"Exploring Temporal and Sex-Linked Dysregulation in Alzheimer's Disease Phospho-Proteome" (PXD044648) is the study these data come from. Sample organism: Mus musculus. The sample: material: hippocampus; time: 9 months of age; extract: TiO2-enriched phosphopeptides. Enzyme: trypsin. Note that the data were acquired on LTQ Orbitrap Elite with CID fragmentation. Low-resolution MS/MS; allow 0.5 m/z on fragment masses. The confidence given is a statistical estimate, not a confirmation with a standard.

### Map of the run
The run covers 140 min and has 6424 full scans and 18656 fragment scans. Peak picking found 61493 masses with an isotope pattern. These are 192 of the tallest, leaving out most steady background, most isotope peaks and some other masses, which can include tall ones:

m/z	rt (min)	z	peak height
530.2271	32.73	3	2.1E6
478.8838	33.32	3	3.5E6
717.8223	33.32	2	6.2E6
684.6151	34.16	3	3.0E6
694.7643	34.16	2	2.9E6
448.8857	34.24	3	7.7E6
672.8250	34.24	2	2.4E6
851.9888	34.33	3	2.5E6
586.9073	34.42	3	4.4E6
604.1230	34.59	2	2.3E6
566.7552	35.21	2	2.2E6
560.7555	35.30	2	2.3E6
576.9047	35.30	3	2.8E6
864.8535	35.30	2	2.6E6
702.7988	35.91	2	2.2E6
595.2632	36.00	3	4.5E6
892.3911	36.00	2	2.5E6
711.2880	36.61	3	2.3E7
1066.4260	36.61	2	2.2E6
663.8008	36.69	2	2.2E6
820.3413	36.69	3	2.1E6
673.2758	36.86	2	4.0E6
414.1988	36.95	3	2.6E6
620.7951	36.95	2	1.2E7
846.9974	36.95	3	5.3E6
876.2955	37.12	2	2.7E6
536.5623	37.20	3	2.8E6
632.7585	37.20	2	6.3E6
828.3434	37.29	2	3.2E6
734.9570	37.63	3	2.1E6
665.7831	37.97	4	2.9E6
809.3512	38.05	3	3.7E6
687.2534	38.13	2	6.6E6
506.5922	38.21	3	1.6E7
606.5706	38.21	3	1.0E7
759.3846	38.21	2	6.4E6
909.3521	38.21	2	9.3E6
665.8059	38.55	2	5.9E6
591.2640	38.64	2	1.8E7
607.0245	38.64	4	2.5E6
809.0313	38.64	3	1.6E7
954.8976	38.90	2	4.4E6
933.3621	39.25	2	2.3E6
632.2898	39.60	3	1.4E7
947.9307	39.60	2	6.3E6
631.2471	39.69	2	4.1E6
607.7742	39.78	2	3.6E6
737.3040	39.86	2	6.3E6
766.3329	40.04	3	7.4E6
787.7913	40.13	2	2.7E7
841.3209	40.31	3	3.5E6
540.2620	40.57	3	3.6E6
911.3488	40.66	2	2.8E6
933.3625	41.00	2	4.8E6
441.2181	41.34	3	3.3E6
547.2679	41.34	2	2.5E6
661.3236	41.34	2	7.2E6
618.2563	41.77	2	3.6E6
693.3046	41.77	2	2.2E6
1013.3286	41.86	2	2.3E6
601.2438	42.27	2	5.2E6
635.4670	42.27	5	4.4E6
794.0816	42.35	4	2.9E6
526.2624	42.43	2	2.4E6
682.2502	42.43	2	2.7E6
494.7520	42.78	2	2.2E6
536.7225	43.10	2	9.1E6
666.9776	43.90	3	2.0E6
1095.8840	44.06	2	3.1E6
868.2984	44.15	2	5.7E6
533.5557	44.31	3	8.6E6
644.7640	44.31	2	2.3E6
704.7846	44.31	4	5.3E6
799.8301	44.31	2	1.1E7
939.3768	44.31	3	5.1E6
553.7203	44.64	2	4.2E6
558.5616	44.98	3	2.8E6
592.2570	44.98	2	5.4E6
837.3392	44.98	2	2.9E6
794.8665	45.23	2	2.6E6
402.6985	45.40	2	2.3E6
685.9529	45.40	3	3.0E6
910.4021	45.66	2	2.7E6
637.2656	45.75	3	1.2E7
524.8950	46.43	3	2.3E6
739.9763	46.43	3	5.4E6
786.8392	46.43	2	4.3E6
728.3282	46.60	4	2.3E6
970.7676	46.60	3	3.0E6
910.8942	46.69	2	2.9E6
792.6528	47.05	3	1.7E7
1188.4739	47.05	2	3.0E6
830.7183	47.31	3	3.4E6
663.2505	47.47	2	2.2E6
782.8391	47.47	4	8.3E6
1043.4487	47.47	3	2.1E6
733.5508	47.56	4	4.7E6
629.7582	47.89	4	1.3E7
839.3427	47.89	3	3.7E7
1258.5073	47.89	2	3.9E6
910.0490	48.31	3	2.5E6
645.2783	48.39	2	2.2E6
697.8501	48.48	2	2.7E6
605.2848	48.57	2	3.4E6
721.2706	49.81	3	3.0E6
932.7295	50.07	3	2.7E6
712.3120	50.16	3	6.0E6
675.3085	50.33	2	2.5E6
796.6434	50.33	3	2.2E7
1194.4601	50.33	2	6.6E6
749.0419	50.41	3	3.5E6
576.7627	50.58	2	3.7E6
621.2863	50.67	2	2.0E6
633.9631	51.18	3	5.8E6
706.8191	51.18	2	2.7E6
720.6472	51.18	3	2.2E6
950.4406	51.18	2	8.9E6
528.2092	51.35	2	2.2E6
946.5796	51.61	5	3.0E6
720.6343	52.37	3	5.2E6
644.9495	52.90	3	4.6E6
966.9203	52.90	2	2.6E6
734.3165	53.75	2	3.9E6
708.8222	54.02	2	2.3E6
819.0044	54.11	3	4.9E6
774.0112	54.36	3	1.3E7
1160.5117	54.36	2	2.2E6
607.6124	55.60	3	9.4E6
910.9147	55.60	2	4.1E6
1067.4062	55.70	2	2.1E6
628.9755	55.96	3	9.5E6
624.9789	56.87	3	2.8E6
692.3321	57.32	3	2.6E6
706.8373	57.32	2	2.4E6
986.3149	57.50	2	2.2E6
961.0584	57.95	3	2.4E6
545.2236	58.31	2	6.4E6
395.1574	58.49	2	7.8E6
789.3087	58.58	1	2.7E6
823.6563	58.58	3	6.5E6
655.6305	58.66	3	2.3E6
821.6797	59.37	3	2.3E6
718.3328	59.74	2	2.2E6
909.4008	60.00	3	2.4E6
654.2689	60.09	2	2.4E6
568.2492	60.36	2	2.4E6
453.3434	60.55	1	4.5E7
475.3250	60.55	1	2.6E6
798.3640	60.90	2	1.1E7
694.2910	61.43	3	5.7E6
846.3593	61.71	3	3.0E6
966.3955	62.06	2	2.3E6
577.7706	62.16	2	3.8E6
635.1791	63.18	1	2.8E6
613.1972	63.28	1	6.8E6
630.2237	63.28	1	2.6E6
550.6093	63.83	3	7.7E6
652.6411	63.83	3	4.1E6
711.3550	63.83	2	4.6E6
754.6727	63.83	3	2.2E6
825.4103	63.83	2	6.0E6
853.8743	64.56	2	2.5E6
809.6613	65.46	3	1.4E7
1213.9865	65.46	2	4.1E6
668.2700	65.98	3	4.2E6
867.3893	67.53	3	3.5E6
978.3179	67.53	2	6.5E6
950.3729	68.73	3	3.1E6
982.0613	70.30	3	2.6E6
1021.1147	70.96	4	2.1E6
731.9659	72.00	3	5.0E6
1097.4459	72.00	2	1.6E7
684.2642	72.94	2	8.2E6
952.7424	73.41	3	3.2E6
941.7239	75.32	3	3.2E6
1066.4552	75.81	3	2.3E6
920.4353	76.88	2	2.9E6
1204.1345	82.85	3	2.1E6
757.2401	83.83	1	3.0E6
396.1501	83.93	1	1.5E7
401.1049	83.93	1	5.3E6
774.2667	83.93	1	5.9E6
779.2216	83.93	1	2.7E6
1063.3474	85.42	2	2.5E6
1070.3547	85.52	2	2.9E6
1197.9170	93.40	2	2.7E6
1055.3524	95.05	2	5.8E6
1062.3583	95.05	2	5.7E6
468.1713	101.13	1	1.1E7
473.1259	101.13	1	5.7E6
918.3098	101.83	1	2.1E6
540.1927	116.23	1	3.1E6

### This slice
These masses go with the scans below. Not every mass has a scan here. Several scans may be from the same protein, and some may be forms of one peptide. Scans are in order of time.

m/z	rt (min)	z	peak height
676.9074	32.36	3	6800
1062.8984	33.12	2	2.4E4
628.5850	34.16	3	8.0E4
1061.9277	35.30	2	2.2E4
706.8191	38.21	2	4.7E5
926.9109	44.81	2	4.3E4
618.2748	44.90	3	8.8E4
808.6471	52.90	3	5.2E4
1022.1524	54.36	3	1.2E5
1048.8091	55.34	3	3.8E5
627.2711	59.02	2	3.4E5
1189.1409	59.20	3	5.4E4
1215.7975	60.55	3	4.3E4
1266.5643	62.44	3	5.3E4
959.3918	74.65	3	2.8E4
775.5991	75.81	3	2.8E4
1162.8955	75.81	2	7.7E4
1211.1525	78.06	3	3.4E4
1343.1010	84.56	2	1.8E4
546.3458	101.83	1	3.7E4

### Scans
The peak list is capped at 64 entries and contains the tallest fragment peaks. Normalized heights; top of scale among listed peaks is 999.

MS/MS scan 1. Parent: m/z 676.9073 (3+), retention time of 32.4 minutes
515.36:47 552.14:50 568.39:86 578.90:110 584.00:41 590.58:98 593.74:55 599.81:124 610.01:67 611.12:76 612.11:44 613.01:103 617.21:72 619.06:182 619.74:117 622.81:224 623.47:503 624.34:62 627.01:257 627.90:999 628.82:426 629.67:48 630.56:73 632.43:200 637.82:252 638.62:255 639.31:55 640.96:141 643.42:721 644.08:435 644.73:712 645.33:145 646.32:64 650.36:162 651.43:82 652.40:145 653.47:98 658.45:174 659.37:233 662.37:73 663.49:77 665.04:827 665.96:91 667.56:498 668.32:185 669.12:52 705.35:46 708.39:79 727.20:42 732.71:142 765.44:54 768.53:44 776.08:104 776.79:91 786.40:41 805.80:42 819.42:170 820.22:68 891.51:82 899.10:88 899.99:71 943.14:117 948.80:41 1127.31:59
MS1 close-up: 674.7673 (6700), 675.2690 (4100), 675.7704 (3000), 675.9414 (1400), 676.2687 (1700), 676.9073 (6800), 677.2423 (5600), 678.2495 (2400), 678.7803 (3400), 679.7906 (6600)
Ion assignments:
mz,ion
732.71,y12++
776.08,y13++
819.42,y14++
943.14,y16++
658.45,b13++
644.73,parent-H3PO4+++
Putative peptide: GSSC[+57.0215]SSSETSDDDSES[+79.9663]RR
P(correct): 20%
Lower-ranked matches: GSSC[+57.0215]SSSETSDDDS[+79.9663]ESRR [15%]; GSSC[+57.0215]SSSETS[+79.9663]DDDSESRR [15%]; GSSC[+57.0215]SSSET[+79.9663]SDDDSESRR [10%]
Protein: SNF-related serine/threonine-protein kinase (Snrk, Q8VDU5), if the peptide is right

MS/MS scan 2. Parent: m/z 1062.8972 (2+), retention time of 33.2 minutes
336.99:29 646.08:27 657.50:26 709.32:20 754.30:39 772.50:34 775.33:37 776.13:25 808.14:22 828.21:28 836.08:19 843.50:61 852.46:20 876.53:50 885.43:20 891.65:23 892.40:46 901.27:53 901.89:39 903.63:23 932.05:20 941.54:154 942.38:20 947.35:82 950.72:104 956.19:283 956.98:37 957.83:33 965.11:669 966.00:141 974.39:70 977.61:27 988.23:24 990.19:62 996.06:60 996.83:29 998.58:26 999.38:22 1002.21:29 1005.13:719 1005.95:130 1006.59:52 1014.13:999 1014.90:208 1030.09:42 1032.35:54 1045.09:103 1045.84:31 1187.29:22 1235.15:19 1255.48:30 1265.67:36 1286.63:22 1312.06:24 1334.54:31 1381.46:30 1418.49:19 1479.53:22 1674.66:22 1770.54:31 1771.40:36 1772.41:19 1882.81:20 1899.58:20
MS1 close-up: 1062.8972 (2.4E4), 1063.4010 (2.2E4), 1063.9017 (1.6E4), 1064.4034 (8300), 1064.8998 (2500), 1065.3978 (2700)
Ion assignments: none
Putative peptide: no confident match

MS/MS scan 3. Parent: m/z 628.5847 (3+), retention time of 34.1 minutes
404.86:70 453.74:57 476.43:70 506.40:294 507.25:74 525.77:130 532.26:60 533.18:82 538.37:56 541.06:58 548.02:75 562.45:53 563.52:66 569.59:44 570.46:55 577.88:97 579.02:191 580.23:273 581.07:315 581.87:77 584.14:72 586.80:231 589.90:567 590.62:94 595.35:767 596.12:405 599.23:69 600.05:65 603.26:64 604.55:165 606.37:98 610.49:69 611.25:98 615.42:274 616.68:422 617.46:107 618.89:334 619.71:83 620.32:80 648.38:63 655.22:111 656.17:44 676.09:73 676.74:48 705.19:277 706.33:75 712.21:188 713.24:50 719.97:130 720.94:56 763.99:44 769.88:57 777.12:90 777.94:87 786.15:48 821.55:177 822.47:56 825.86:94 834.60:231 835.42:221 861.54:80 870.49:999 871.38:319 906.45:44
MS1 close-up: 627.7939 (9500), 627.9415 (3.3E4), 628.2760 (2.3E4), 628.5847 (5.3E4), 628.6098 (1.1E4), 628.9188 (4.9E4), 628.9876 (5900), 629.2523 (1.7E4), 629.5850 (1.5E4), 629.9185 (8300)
Ion assignments:
mz,ion
533.18,y6+
648.38,y7+
538.37,y12++
586.80,y13++
615.42,y14++
655.22,b5+
712.21,b6+
906.45,b8+
525.77,b10++
590.62,b11++
618.89,b12++
825.86,b17++
404.86,b8-H3PO4++
777.12,b17-H3PO4++
705.19,y8+ or b14++
656.17,b5+ isotope
713.24,b6+ isotope
Putative peptide: RDS[+79.9663]SEGPPGSEGDGGGQSK
P(correct): 55%
Lower-ranked matches: RDSS[+79.9663]EGPPGSEGDGGGQSK [35%]; RDSSEGPPGS[+79.9663]EGDGGGQSK [10%]
Protein: SNF-related serine/threonine-protein kinase (Snrk, Q8VDU5)

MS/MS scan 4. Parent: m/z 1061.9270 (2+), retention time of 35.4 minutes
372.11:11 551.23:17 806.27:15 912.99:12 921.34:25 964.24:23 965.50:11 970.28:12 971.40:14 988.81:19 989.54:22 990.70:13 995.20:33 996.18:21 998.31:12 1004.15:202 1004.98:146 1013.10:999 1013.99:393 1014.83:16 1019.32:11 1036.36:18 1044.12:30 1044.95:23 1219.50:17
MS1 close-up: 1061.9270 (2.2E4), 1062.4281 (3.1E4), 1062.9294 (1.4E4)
Ion assignments:
mz,ion
989.54,y8+
551.23,b5+
1019.32,b9+
806.27,b8-H3PO4+
921.34,b9-H3PO4+
1036.36,b10-H3PO4+
1013.10,parent-H3PO4++
990.70,y8+ isotope
Putative peptide: LANHDEGS[+79.9663]DDEEEETPKK
P(correct): 99%
Protein: Coiled-coil and C2 domain-containing protein 1A (Cc2d1a, Q8K1A6)

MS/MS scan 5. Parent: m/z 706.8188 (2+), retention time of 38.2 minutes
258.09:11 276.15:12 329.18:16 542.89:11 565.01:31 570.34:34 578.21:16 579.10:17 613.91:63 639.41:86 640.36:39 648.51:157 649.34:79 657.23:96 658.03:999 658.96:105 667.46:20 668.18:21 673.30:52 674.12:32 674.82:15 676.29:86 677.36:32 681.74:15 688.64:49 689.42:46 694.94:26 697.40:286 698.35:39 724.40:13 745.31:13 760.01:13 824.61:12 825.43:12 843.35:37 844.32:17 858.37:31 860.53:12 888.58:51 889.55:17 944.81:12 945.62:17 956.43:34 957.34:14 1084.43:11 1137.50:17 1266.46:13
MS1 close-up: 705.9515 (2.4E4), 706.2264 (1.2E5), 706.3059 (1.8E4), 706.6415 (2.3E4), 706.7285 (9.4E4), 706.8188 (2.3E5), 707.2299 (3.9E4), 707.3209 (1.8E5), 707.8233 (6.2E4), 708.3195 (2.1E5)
Ion assignments:
mz,ion
676.29,y6+
843.35,y7+
956.43,y8+
613.91,y11++
570.34,b6+
745.31,y7-H3PO4+
858.37,y8-H3PO4+
565.01,y11-H3PO4++
639.41,b7-H3PO4+
658.03,parent-H3PO4++
697.40,parent-H2O++
640.36,b7-H3PO4+ isotope
677.36,y6+ isotope
844.32,y7+ isotope
957.34,y8+ isotope
Putative peptide: GEAAKLS[+79.9663]PSSEEK
P(correct): 65%
Lower-ranked matches: GEAAKLSPS[+79.9663]SEEK [20%]; GEAAKLSPSS[+79.9663]EEK [10%]
Protein: DnaJ homolog subfamily B member 2 (Dnajb2, Q9QYI5)

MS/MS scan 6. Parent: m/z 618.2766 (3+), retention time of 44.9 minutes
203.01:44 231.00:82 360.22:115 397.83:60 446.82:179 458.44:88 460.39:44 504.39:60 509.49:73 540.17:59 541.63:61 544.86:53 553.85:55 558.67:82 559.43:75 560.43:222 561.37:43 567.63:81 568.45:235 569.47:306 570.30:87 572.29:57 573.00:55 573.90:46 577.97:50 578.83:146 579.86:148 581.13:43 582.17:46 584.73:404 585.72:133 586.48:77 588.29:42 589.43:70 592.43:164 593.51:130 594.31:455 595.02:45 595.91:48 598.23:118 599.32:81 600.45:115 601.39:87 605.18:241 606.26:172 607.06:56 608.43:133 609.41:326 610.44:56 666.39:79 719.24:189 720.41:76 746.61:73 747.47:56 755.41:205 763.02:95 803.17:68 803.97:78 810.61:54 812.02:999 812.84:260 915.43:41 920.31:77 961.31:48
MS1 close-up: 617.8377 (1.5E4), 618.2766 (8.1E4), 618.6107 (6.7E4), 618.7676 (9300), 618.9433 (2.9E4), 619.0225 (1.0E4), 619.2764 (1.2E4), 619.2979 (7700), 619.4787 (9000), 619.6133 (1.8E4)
Ion assignments:
mz,ion
446.82,y8++
553.85,y10++
755.41,y13++
812.02,y14++
584.73,y15+++
231.00,b2+
961.31,b8+
397.83,y8-H3PO4++
763.02,y14-H3PO4++
203.01,a2+
605.18,a5+
719.24,b12++ or a6+
Putative peptide: TELC[+57.0215]ENVDPNS[+79.9663]PAAKK
P(correct): 90%
Protein: Metabotropic glutamate receptor 7 (Grm7, Q68ED2)

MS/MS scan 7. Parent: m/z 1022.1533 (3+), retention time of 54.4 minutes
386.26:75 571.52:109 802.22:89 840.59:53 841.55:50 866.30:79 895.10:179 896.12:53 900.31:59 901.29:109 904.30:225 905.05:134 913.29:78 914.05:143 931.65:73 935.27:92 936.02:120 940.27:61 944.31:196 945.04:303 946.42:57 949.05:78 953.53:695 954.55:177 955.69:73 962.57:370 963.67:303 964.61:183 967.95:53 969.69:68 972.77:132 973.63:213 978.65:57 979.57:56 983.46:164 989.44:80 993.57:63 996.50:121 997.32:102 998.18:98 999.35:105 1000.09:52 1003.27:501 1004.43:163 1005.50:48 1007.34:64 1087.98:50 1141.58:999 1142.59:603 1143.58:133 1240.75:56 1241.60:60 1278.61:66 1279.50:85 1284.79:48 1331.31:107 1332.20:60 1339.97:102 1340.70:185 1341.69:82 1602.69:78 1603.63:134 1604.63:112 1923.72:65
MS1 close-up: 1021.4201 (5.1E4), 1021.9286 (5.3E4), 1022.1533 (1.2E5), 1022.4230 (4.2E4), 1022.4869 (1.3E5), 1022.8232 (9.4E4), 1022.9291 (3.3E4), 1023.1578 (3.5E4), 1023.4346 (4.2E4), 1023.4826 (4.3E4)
Ion assignments:
mz,ion
386.26,y4+
973.63,y10+
1141.58,y12+
571.52,y12++
1240.75,y13+
978.65,y20++
1279.50,y26++
1923.72,b19+
962.57,b19++
953.53,b19-H2O++
1087.98,b22-H2O++
1331.31,b27-H2O++
904.30,b18-H2O++ or b18-NH3++
1339.97,b28-H3PO4++ or b27++
Putative peptide: SAT[+79.9663]PATDGRATPATEESTVPATQSSALPAAK
P(correct): 40%
Lower-ranked matches: S[+79.9663]ATPATDGRATPATEESTVPATQSSALPAAK [25%]; SATPATDGRAT[+79.9663]PATEESTVPATQSSALPAAK [10%]; SATPAT[+79.9663]DGRATPATEESTVPATQSSALPAAK [5%]
Protein: CaM kinase-like vesicle-associated protein (Camkv, Q3UHL1)

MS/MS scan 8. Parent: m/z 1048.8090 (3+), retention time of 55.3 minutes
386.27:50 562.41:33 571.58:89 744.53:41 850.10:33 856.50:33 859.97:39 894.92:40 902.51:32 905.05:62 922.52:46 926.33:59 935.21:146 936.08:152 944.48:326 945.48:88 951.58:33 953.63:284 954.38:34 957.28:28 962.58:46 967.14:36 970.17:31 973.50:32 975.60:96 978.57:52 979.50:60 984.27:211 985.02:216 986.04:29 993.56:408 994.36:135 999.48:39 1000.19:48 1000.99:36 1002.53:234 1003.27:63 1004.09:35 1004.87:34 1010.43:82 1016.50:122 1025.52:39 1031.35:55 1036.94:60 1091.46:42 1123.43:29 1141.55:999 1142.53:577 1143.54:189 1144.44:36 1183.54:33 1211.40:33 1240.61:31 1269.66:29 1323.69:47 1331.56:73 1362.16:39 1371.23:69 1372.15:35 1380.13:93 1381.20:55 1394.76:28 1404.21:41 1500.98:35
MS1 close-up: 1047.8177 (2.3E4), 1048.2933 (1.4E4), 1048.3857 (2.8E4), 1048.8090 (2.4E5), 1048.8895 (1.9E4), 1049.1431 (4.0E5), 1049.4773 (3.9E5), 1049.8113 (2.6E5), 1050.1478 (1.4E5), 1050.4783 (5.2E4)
Ion assignments:
mz,ion
386.27,y4+
744.53,y8+
973.50,y10+
1141.55,y12+
571.58,y12++
1240.61,y13+
978.57,y20++
936.08,y28+++
902.51,b17++
1002.53,b19++
1091.46,b11-H3PO4+
953.63,b19-H3PO4++
993.56,b19-H2O++
1380.13,b27++ or b28-H3PO4++
1016.50,parent-H3PO4+++
1142.53,y12+ isotope
Putative peptide: SAT[+79.9663]PATDGRAT[+79.9663]PATEESTVPATQSSALPAAK
P(correct): 30%
Lower-ranked matches: S[+79.9663]ATPATDGRAT[+79.9663]PATEESTVPATQSSALPAAK [20%]; S[+79.9663]AT[+79.9663]PATDGRATPATEESTVPATQSSALPAAK [10%]; SATPAT[+79.9663]DGRAT[+79.9663]PATEESTVPATQSSALPAAK [5%]
Protein: CaM kinase-like vesicle-associated protein (Camkv, Q3UHL1), if the peptide is right

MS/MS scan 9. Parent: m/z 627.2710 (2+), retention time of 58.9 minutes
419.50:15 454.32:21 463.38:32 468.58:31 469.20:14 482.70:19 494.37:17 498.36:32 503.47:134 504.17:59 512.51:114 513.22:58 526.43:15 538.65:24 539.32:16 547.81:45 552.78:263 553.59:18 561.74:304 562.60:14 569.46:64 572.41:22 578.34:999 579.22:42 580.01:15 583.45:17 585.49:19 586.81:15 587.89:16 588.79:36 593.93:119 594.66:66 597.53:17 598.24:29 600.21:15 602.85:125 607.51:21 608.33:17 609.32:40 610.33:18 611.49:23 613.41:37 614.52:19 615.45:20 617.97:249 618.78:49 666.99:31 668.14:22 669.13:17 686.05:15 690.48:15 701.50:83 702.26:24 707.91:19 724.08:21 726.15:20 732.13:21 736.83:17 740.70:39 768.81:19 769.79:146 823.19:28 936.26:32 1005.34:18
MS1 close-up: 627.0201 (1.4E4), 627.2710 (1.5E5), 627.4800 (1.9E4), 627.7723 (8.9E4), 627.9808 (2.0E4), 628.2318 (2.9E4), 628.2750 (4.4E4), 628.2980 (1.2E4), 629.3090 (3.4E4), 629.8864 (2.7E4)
Ion assignments:
mz,ion
823.19,b6+
936.26,b7+
561.74,b9++
512.51,b8++ or b9-H3PO4++
578.34,parent-H3PO4++
617.97,parent-H2O++
Putative peptide: SRS[+79.9663]C[+57.0215]HDLSVL
P(correct): 55%
Lower-ranked matches: S[+79.9663]RSC[+57.0215]HDLSVL [40%]
Protein: GTP-binding protein REM 2 (Rem2, Q8VEL9)

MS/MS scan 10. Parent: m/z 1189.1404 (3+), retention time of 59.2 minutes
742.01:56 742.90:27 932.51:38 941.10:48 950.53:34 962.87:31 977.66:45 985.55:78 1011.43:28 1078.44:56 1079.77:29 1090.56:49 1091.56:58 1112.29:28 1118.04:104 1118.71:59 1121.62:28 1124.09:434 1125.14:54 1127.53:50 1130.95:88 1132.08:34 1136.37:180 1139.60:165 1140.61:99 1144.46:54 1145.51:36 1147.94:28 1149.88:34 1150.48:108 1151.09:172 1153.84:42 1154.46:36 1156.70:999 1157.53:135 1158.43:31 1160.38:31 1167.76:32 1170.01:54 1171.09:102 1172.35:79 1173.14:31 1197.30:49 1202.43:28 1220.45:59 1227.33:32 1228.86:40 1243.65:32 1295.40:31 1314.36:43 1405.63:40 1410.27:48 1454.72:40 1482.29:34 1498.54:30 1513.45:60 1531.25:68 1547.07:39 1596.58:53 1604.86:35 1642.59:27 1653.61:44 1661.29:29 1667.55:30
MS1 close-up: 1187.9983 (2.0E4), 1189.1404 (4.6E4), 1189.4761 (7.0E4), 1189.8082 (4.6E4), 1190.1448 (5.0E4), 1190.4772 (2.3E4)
Ion assignments:
mz,ion
1596.58,y14+
1667.55,y15+
962.87,y17++
1454.72,y26++
985.55,b18++
1136.37,b21++
1653.61,b30++
1011.43,y9-H3PO4+
1498.54,y14-H3PO4+
1118.04,y20-H2O++
1405.63,y26-H3PO4++
1604.86,b30-H3PO4++
1661.29,b31-H3PO4++
1156.70,parent-H3PO4+++
Putative peptide: GQDNQDSSHQESSLQQEAGEDSVS[+79.9663]S[+79.9663]GETVELK
P(correct): 35%
Lower-ranked matches: GQDNQDSSHQESSLQQEAGEDSVS[+79.9663]SGET[+79.9663]VELK [20%]; GQDNQDSSHQESSLQQEAGEDSVSS[+79.9663]GET[+79.9663]VELK [20%]; GQDNQDSSHQESSLQQEAGEDS[+79.9663]VSS[+79.9663]GETVELK [5%]
Protein: Oxidation resistance protein 1 (Oxr1, Q4KMM3), if the peptide is right

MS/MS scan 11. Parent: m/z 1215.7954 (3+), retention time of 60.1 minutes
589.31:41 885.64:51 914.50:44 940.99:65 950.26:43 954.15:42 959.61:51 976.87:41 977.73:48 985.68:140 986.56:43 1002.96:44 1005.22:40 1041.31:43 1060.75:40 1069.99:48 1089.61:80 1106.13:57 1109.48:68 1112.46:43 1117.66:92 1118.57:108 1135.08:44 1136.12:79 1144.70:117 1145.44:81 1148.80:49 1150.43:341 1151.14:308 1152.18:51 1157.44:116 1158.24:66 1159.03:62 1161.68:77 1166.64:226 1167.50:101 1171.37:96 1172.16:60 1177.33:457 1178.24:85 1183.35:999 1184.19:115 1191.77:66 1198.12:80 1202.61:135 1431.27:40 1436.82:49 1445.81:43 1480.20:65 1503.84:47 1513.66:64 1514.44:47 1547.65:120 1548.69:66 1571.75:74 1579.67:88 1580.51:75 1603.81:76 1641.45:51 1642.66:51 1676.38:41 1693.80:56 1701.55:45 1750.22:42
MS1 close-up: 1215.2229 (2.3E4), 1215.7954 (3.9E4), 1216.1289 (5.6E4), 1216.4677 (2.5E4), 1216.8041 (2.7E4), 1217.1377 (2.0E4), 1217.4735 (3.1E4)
Ion assignments:
mz,ion
589.31,y5+
1109.48,y9+
1002.96,y17++
1513.66,b14+
885.64,b16++
985.68,b18++
1136.12,b21++
1579.67,b28++
1693.80,b30++
1750.22,b31++
954.15,y17-H3PO4++
1161.68,y21-H3PO4++
1445.81,y26-H3PO4++
1480.20,b27-H3PO4++
1701.55,b31-H3PO4++
1183.35,parent-H3PO4+++
Putative peptide: GQDNQDSSHQESSLQQEAGEDS[+79.9663]VS[+79.9663]S[+79.9663]GETVELK
P(correct): 45%
Protein: Oxidation resistance protein 1 (Oxr1, Q4KMM3), if the peptide is right

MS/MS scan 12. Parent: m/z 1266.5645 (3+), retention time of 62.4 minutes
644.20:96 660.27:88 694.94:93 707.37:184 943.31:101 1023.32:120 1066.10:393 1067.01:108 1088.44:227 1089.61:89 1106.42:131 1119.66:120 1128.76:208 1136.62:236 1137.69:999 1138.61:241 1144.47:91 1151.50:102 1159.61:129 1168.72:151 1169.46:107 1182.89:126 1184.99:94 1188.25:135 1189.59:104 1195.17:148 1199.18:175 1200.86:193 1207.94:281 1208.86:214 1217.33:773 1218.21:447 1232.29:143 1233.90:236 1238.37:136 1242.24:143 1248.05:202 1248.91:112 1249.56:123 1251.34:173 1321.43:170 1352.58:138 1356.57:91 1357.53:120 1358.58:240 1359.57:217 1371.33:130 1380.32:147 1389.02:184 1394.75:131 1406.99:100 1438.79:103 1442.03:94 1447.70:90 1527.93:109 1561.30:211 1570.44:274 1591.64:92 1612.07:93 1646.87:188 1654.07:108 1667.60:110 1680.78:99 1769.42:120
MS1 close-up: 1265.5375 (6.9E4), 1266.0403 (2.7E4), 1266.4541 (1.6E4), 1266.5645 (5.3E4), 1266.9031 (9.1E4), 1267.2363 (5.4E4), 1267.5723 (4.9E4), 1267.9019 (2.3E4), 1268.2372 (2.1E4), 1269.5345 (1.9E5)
Ion assignments:
mz,ion
1389.02,y14+
1066.10,y22++
1137.69,b12+
1119.66,y11+ or b12-H2O+
1138.61,b12+ isotope
Putative peptide: S[+79.9663]ATPATDGSATPATDGSVTPATDGSITPATDGSVTPATDR
P(correct): 30%
Lower-ranked matches: SAT[+79.9663]PATDGSATPATDGSVTPATDGSITPATDGSVTPATDR [10%]; SATPATDGSAT[+79.9663]PATDGSVTPATDGSITPATDGSVTPATDR [5%]
Protein: CaM kinase-like vesicle-associated protein (Camkv, Q3UHL1), if the peptide is right

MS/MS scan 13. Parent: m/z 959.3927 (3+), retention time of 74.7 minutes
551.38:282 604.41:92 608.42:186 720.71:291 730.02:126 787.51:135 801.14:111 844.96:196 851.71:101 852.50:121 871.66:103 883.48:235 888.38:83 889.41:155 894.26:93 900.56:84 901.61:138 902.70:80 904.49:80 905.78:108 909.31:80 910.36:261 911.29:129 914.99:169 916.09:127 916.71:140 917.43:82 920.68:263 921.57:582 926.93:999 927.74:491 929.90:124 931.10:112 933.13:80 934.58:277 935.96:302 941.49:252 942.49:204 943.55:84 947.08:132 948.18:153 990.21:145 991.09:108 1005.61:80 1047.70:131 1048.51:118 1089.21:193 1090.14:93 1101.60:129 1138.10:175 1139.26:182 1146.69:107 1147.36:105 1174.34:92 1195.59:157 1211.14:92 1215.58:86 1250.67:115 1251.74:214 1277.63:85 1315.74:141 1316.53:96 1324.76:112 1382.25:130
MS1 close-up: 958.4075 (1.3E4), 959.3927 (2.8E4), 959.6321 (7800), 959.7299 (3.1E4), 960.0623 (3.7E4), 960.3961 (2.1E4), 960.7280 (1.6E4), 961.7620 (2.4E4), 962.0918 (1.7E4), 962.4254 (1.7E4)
Ion assignments:
mz,ion
604.41,y5+
889.41,y7+
1101.60,y9+
1215.58,y10+
730.02,y12++
787.51,y13++
916.71,y15++
990.21,y16++
1047.70,y17++
1138.10,y18++
1195.59,y19++
1324.76,y21++
1382.25,y22++
921.57,y22+++
1174.34,b9+
1089.21,y18-H3PO4++
1146.69,y19-H3PO4++
926.93,parent-H3PO4+++
Putative peptide: LDEEDT[+79.9663]DFEEDNENPDWVSELKK
P(correct): 99%
Protein: Serine/threonine-protein kinase Nek3 (Nek3, Q9R0A5)

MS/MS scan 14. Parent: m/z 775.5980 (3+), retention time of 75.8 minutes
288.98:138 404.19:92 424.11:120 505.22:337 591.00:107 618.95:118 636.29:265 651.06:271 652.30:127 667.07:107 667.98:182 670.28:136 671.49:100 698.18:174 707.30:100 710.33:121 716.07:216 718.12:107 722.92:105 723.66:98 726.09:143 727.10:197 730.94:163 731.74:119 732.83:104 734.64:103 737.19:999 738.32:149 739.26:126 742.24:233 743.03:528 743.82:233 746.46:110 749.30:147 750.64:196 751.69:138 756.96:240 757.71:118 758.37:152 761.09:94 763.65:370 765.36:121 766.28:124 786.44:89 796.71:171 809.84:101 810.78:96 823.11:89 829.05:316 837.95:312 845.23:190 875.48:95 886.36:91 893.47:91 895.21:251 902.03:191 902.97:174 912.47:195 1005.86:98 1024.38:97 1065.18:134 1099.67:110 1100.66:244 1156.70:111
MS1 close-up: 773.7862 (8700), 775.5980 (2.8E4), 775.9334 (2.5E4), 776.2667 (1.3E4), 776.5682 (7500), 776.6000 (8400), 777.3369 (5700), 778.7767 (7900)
Ion assignments:
mz,ion
288.98,y2+
404.19,y3+
505.22,y4+
636.29,y5+
765.36,y6+
837.95,y13++
651.06,b5+
766.28,b6+
895.21,b7+
1024.38,b8+
845.23,b13++
829.05,y13-H2O++
424.11,b4-H3PO4+
912.47,b15-H3PO4++
716.07,y11++ or b11++
743.03,parent-H3PO4+++
Putative peptide: [-17.0265]-QGS[+79.9663]WEDEEDYEEEMTDNR
P(correct): 99%
Protein: Voltage-dependent L-type calcium channel subunit beta-1 (Cacnb1, Q8R3Z5)

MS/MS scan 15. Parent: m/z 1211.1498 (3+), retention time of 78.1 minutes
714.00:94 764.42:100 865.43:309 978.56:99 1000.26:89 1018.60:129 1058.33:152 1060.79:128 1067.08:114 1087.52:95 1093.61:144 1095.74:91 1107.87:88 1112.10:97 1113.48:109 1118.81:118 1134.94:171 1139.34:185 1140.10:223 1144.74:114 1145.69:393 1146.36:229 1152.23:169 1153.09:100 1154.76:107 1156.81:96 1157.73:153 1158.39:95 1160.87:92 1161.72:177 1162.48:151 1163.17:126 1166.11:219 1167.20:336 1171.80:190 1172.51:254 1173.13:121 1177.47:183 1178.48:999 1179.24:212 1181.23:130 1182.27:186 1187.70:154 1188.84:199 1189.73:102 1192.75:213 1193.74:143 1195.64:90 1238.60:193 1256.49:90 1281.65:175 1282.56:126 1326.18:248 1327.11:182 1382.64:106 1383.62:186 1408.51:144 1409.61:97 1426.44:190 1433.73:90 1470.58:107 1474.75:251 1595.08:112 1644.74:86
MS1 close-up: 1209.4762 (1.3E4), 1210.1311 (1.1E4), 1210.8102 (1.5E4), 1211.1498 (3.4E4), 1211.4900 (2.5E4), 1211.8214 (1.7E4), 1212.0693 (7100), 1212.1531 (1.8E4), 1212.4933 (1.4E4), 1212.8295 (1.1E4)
Ion assignments:
mz,ion
764.42,y6+
865.43,y7+
978.56,y8+
1093.61,y9+
1281.65,y11+
1382.64,y12+
1470.58,y25++
1256.49,b11+
714.00,b13++
1383.62,b24++
1238.60,b11-H2O+
1408.51,b13-H2O+
1178.48,parent-H3PO4+++
1282.56,y11+ isotope
1409.61,b13-H2O+ isotope
Putative peptide: EQTGQM[+15.9949]ADHLEGLS[+79.9663]S[+79.9663]DDEETSTDITNFNLEK selected as M+1
P(correct): 70%
Protein: PAX3- and PAX7-binding protein 1 (Paxbp1, P58501), if the peptide is right

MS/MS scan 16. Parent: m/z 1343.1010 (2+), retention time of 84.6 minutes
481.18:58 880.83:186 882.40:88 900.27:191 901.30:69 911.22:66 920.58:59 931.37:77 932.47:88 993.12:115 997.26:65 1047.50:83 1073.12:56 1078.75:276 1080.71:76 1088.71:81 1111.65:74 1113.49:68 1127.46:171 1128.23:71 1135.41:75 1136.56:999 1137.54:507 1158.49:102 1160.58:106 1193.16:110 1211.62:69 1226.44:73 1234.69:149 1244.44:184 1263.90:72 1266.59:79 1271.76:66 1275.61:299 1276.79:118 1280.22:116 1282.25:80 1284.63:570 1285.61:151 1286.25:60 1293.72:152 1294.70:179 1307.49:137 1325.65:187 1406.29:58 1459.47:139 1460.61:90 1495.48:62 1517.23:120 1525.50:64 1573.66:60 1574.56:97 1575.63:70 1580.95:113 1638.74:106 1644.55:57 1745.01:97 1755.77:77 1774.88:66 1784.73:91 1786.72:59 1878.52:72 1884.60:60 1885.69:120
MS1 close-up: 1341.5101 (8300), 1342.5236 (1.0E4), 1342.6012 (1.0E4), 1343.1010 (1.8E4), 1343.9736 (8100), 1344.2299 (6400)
Ion assignments:
mz,ion
900.27,y8+
1047.50,y9+
1160.58,y10+
1275.61,y11+
1459.47,y13+
1573.66,y15+
1644.55,y16+
1136.56,y22++
1193.16,y23++
911.22,b9+
1111.65,b11+
1784.73,b18+
882.40,y8-H2O+
1755.77,y17-H2O+
1127.46,y22-H2O++
1294.70,a14+
1293.72,parent-H3PO4++
901.30,y8+ isotope
1276.79,y11+ isotope
1460.61,y13+ isotope
Putative peptide: EGLLPASDQEAGGPSDIFSSSS[+79.9663]PLDK selected as M+1
P(correct): 60%
Lower-ranked matches: EGLLPASDQEAGGPSDIFSSS[+79.9663]SPLDK selected as M+1 [15%]; EGLLPASDQEAGGPSDIFSS[+79.9663]SSPLDK selected as M+1 [10%]; EGLLPASDQEAGGPSDIFS[+79.9663]SSSPLDK selected as M+1 [5%]
Protein: WASH complex subunit 2 (Washc2, Q6PGL7)

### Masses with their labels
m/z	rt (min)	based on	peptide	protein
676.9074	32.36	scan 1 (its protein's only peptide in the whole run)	GSSC[+57.0215]SSSETSDDDSES[+79.9663]RR (only a guess)	Snrk, if the peptide is right (rests on one peptide)
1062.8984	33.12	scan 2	no label	-
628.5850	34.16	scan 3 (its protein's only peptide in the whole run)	RDS[+79.9663]SEGPPGSEGDGGGQSK (site uncertain)	Snrk (rests on one peptide)
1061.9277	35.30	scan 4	LANHDEGS[+79.9663]DDEEEETPKK	Cc2d1a
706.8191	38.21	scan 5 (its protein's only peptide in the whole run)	GEAAKLS[+79.9663]PSSEEK (site uncertain)	Dnajb2 (rests on one peptide)
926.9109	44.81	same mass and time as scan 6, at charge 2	TELC[+57.0215]ENVDPNS[+79.9663]PAAKK	Grm7
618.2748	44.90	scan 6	TELC[+57.0215]ENVDPNS[+79.9663]PAAKK	Grm7
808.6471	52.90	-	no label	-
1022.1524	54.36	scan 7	SAT[+79.9663]PATDGRATPATEESTVPATQSSALPAAK (site uncertain)	Camkv
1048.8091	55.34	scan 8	SAT[+79.9663]PATDGRAT[+79.9663]PATEESTVPATQSSALPAAK (only a guess)	Camkv, if the peptide is right
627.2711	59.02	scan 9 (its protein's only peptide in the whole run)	SRS[+79.9663]C[+57.0215]HDLSVL (site uncertain)	Rem2 (rests on one peptide)
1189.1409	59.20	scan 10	GQDNQDSSHQESSLQQEAGEDSVS[+79.9663]S[+79.9663]GETVELK (only a guess)	Oxr1, if the peptide is right
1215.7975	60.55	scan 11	GQDNQDSSHQESSLQQEAGEDS[+79.9663]VS[+79.9663]S[+79.9663]GETVELK (only a guess)	Oxr1, if the peptide is right
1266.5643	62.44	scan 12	S[+79.9663]ATPATDGSATPATDGSVTPATDGSITPATDGSVTPATDR (only a guess)	Camkv, if the peptide is right
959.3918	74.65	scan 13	LDEEDT[+79.9663]DFEEDNENPDWVSELKK	Nek3
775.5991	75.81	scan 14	[-17.0265]-QGS[+79.9663]WEDEEDYEEEMTDNR	Cacnb1
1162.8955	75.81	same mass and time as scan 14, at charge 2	[-17.0265]-QGS[+79.9663]WEDEEDYEEEMTDNR	Cacnb1
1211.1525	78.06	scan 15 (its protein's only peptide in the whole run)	EQTGQM[+15.9949]ADHLEGLS[+79.9663]S[+79.9663]DDEETSTDITNFNLEK selected as M+1 (uncertain)	Paxbp1, if the peptide is right (rests on one peptide)
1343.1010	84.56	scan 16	EGLLPASDQEAGGPSDIFSSSS[+79.9663]PLDK selected as M+1 (site uncertain)	Washc2
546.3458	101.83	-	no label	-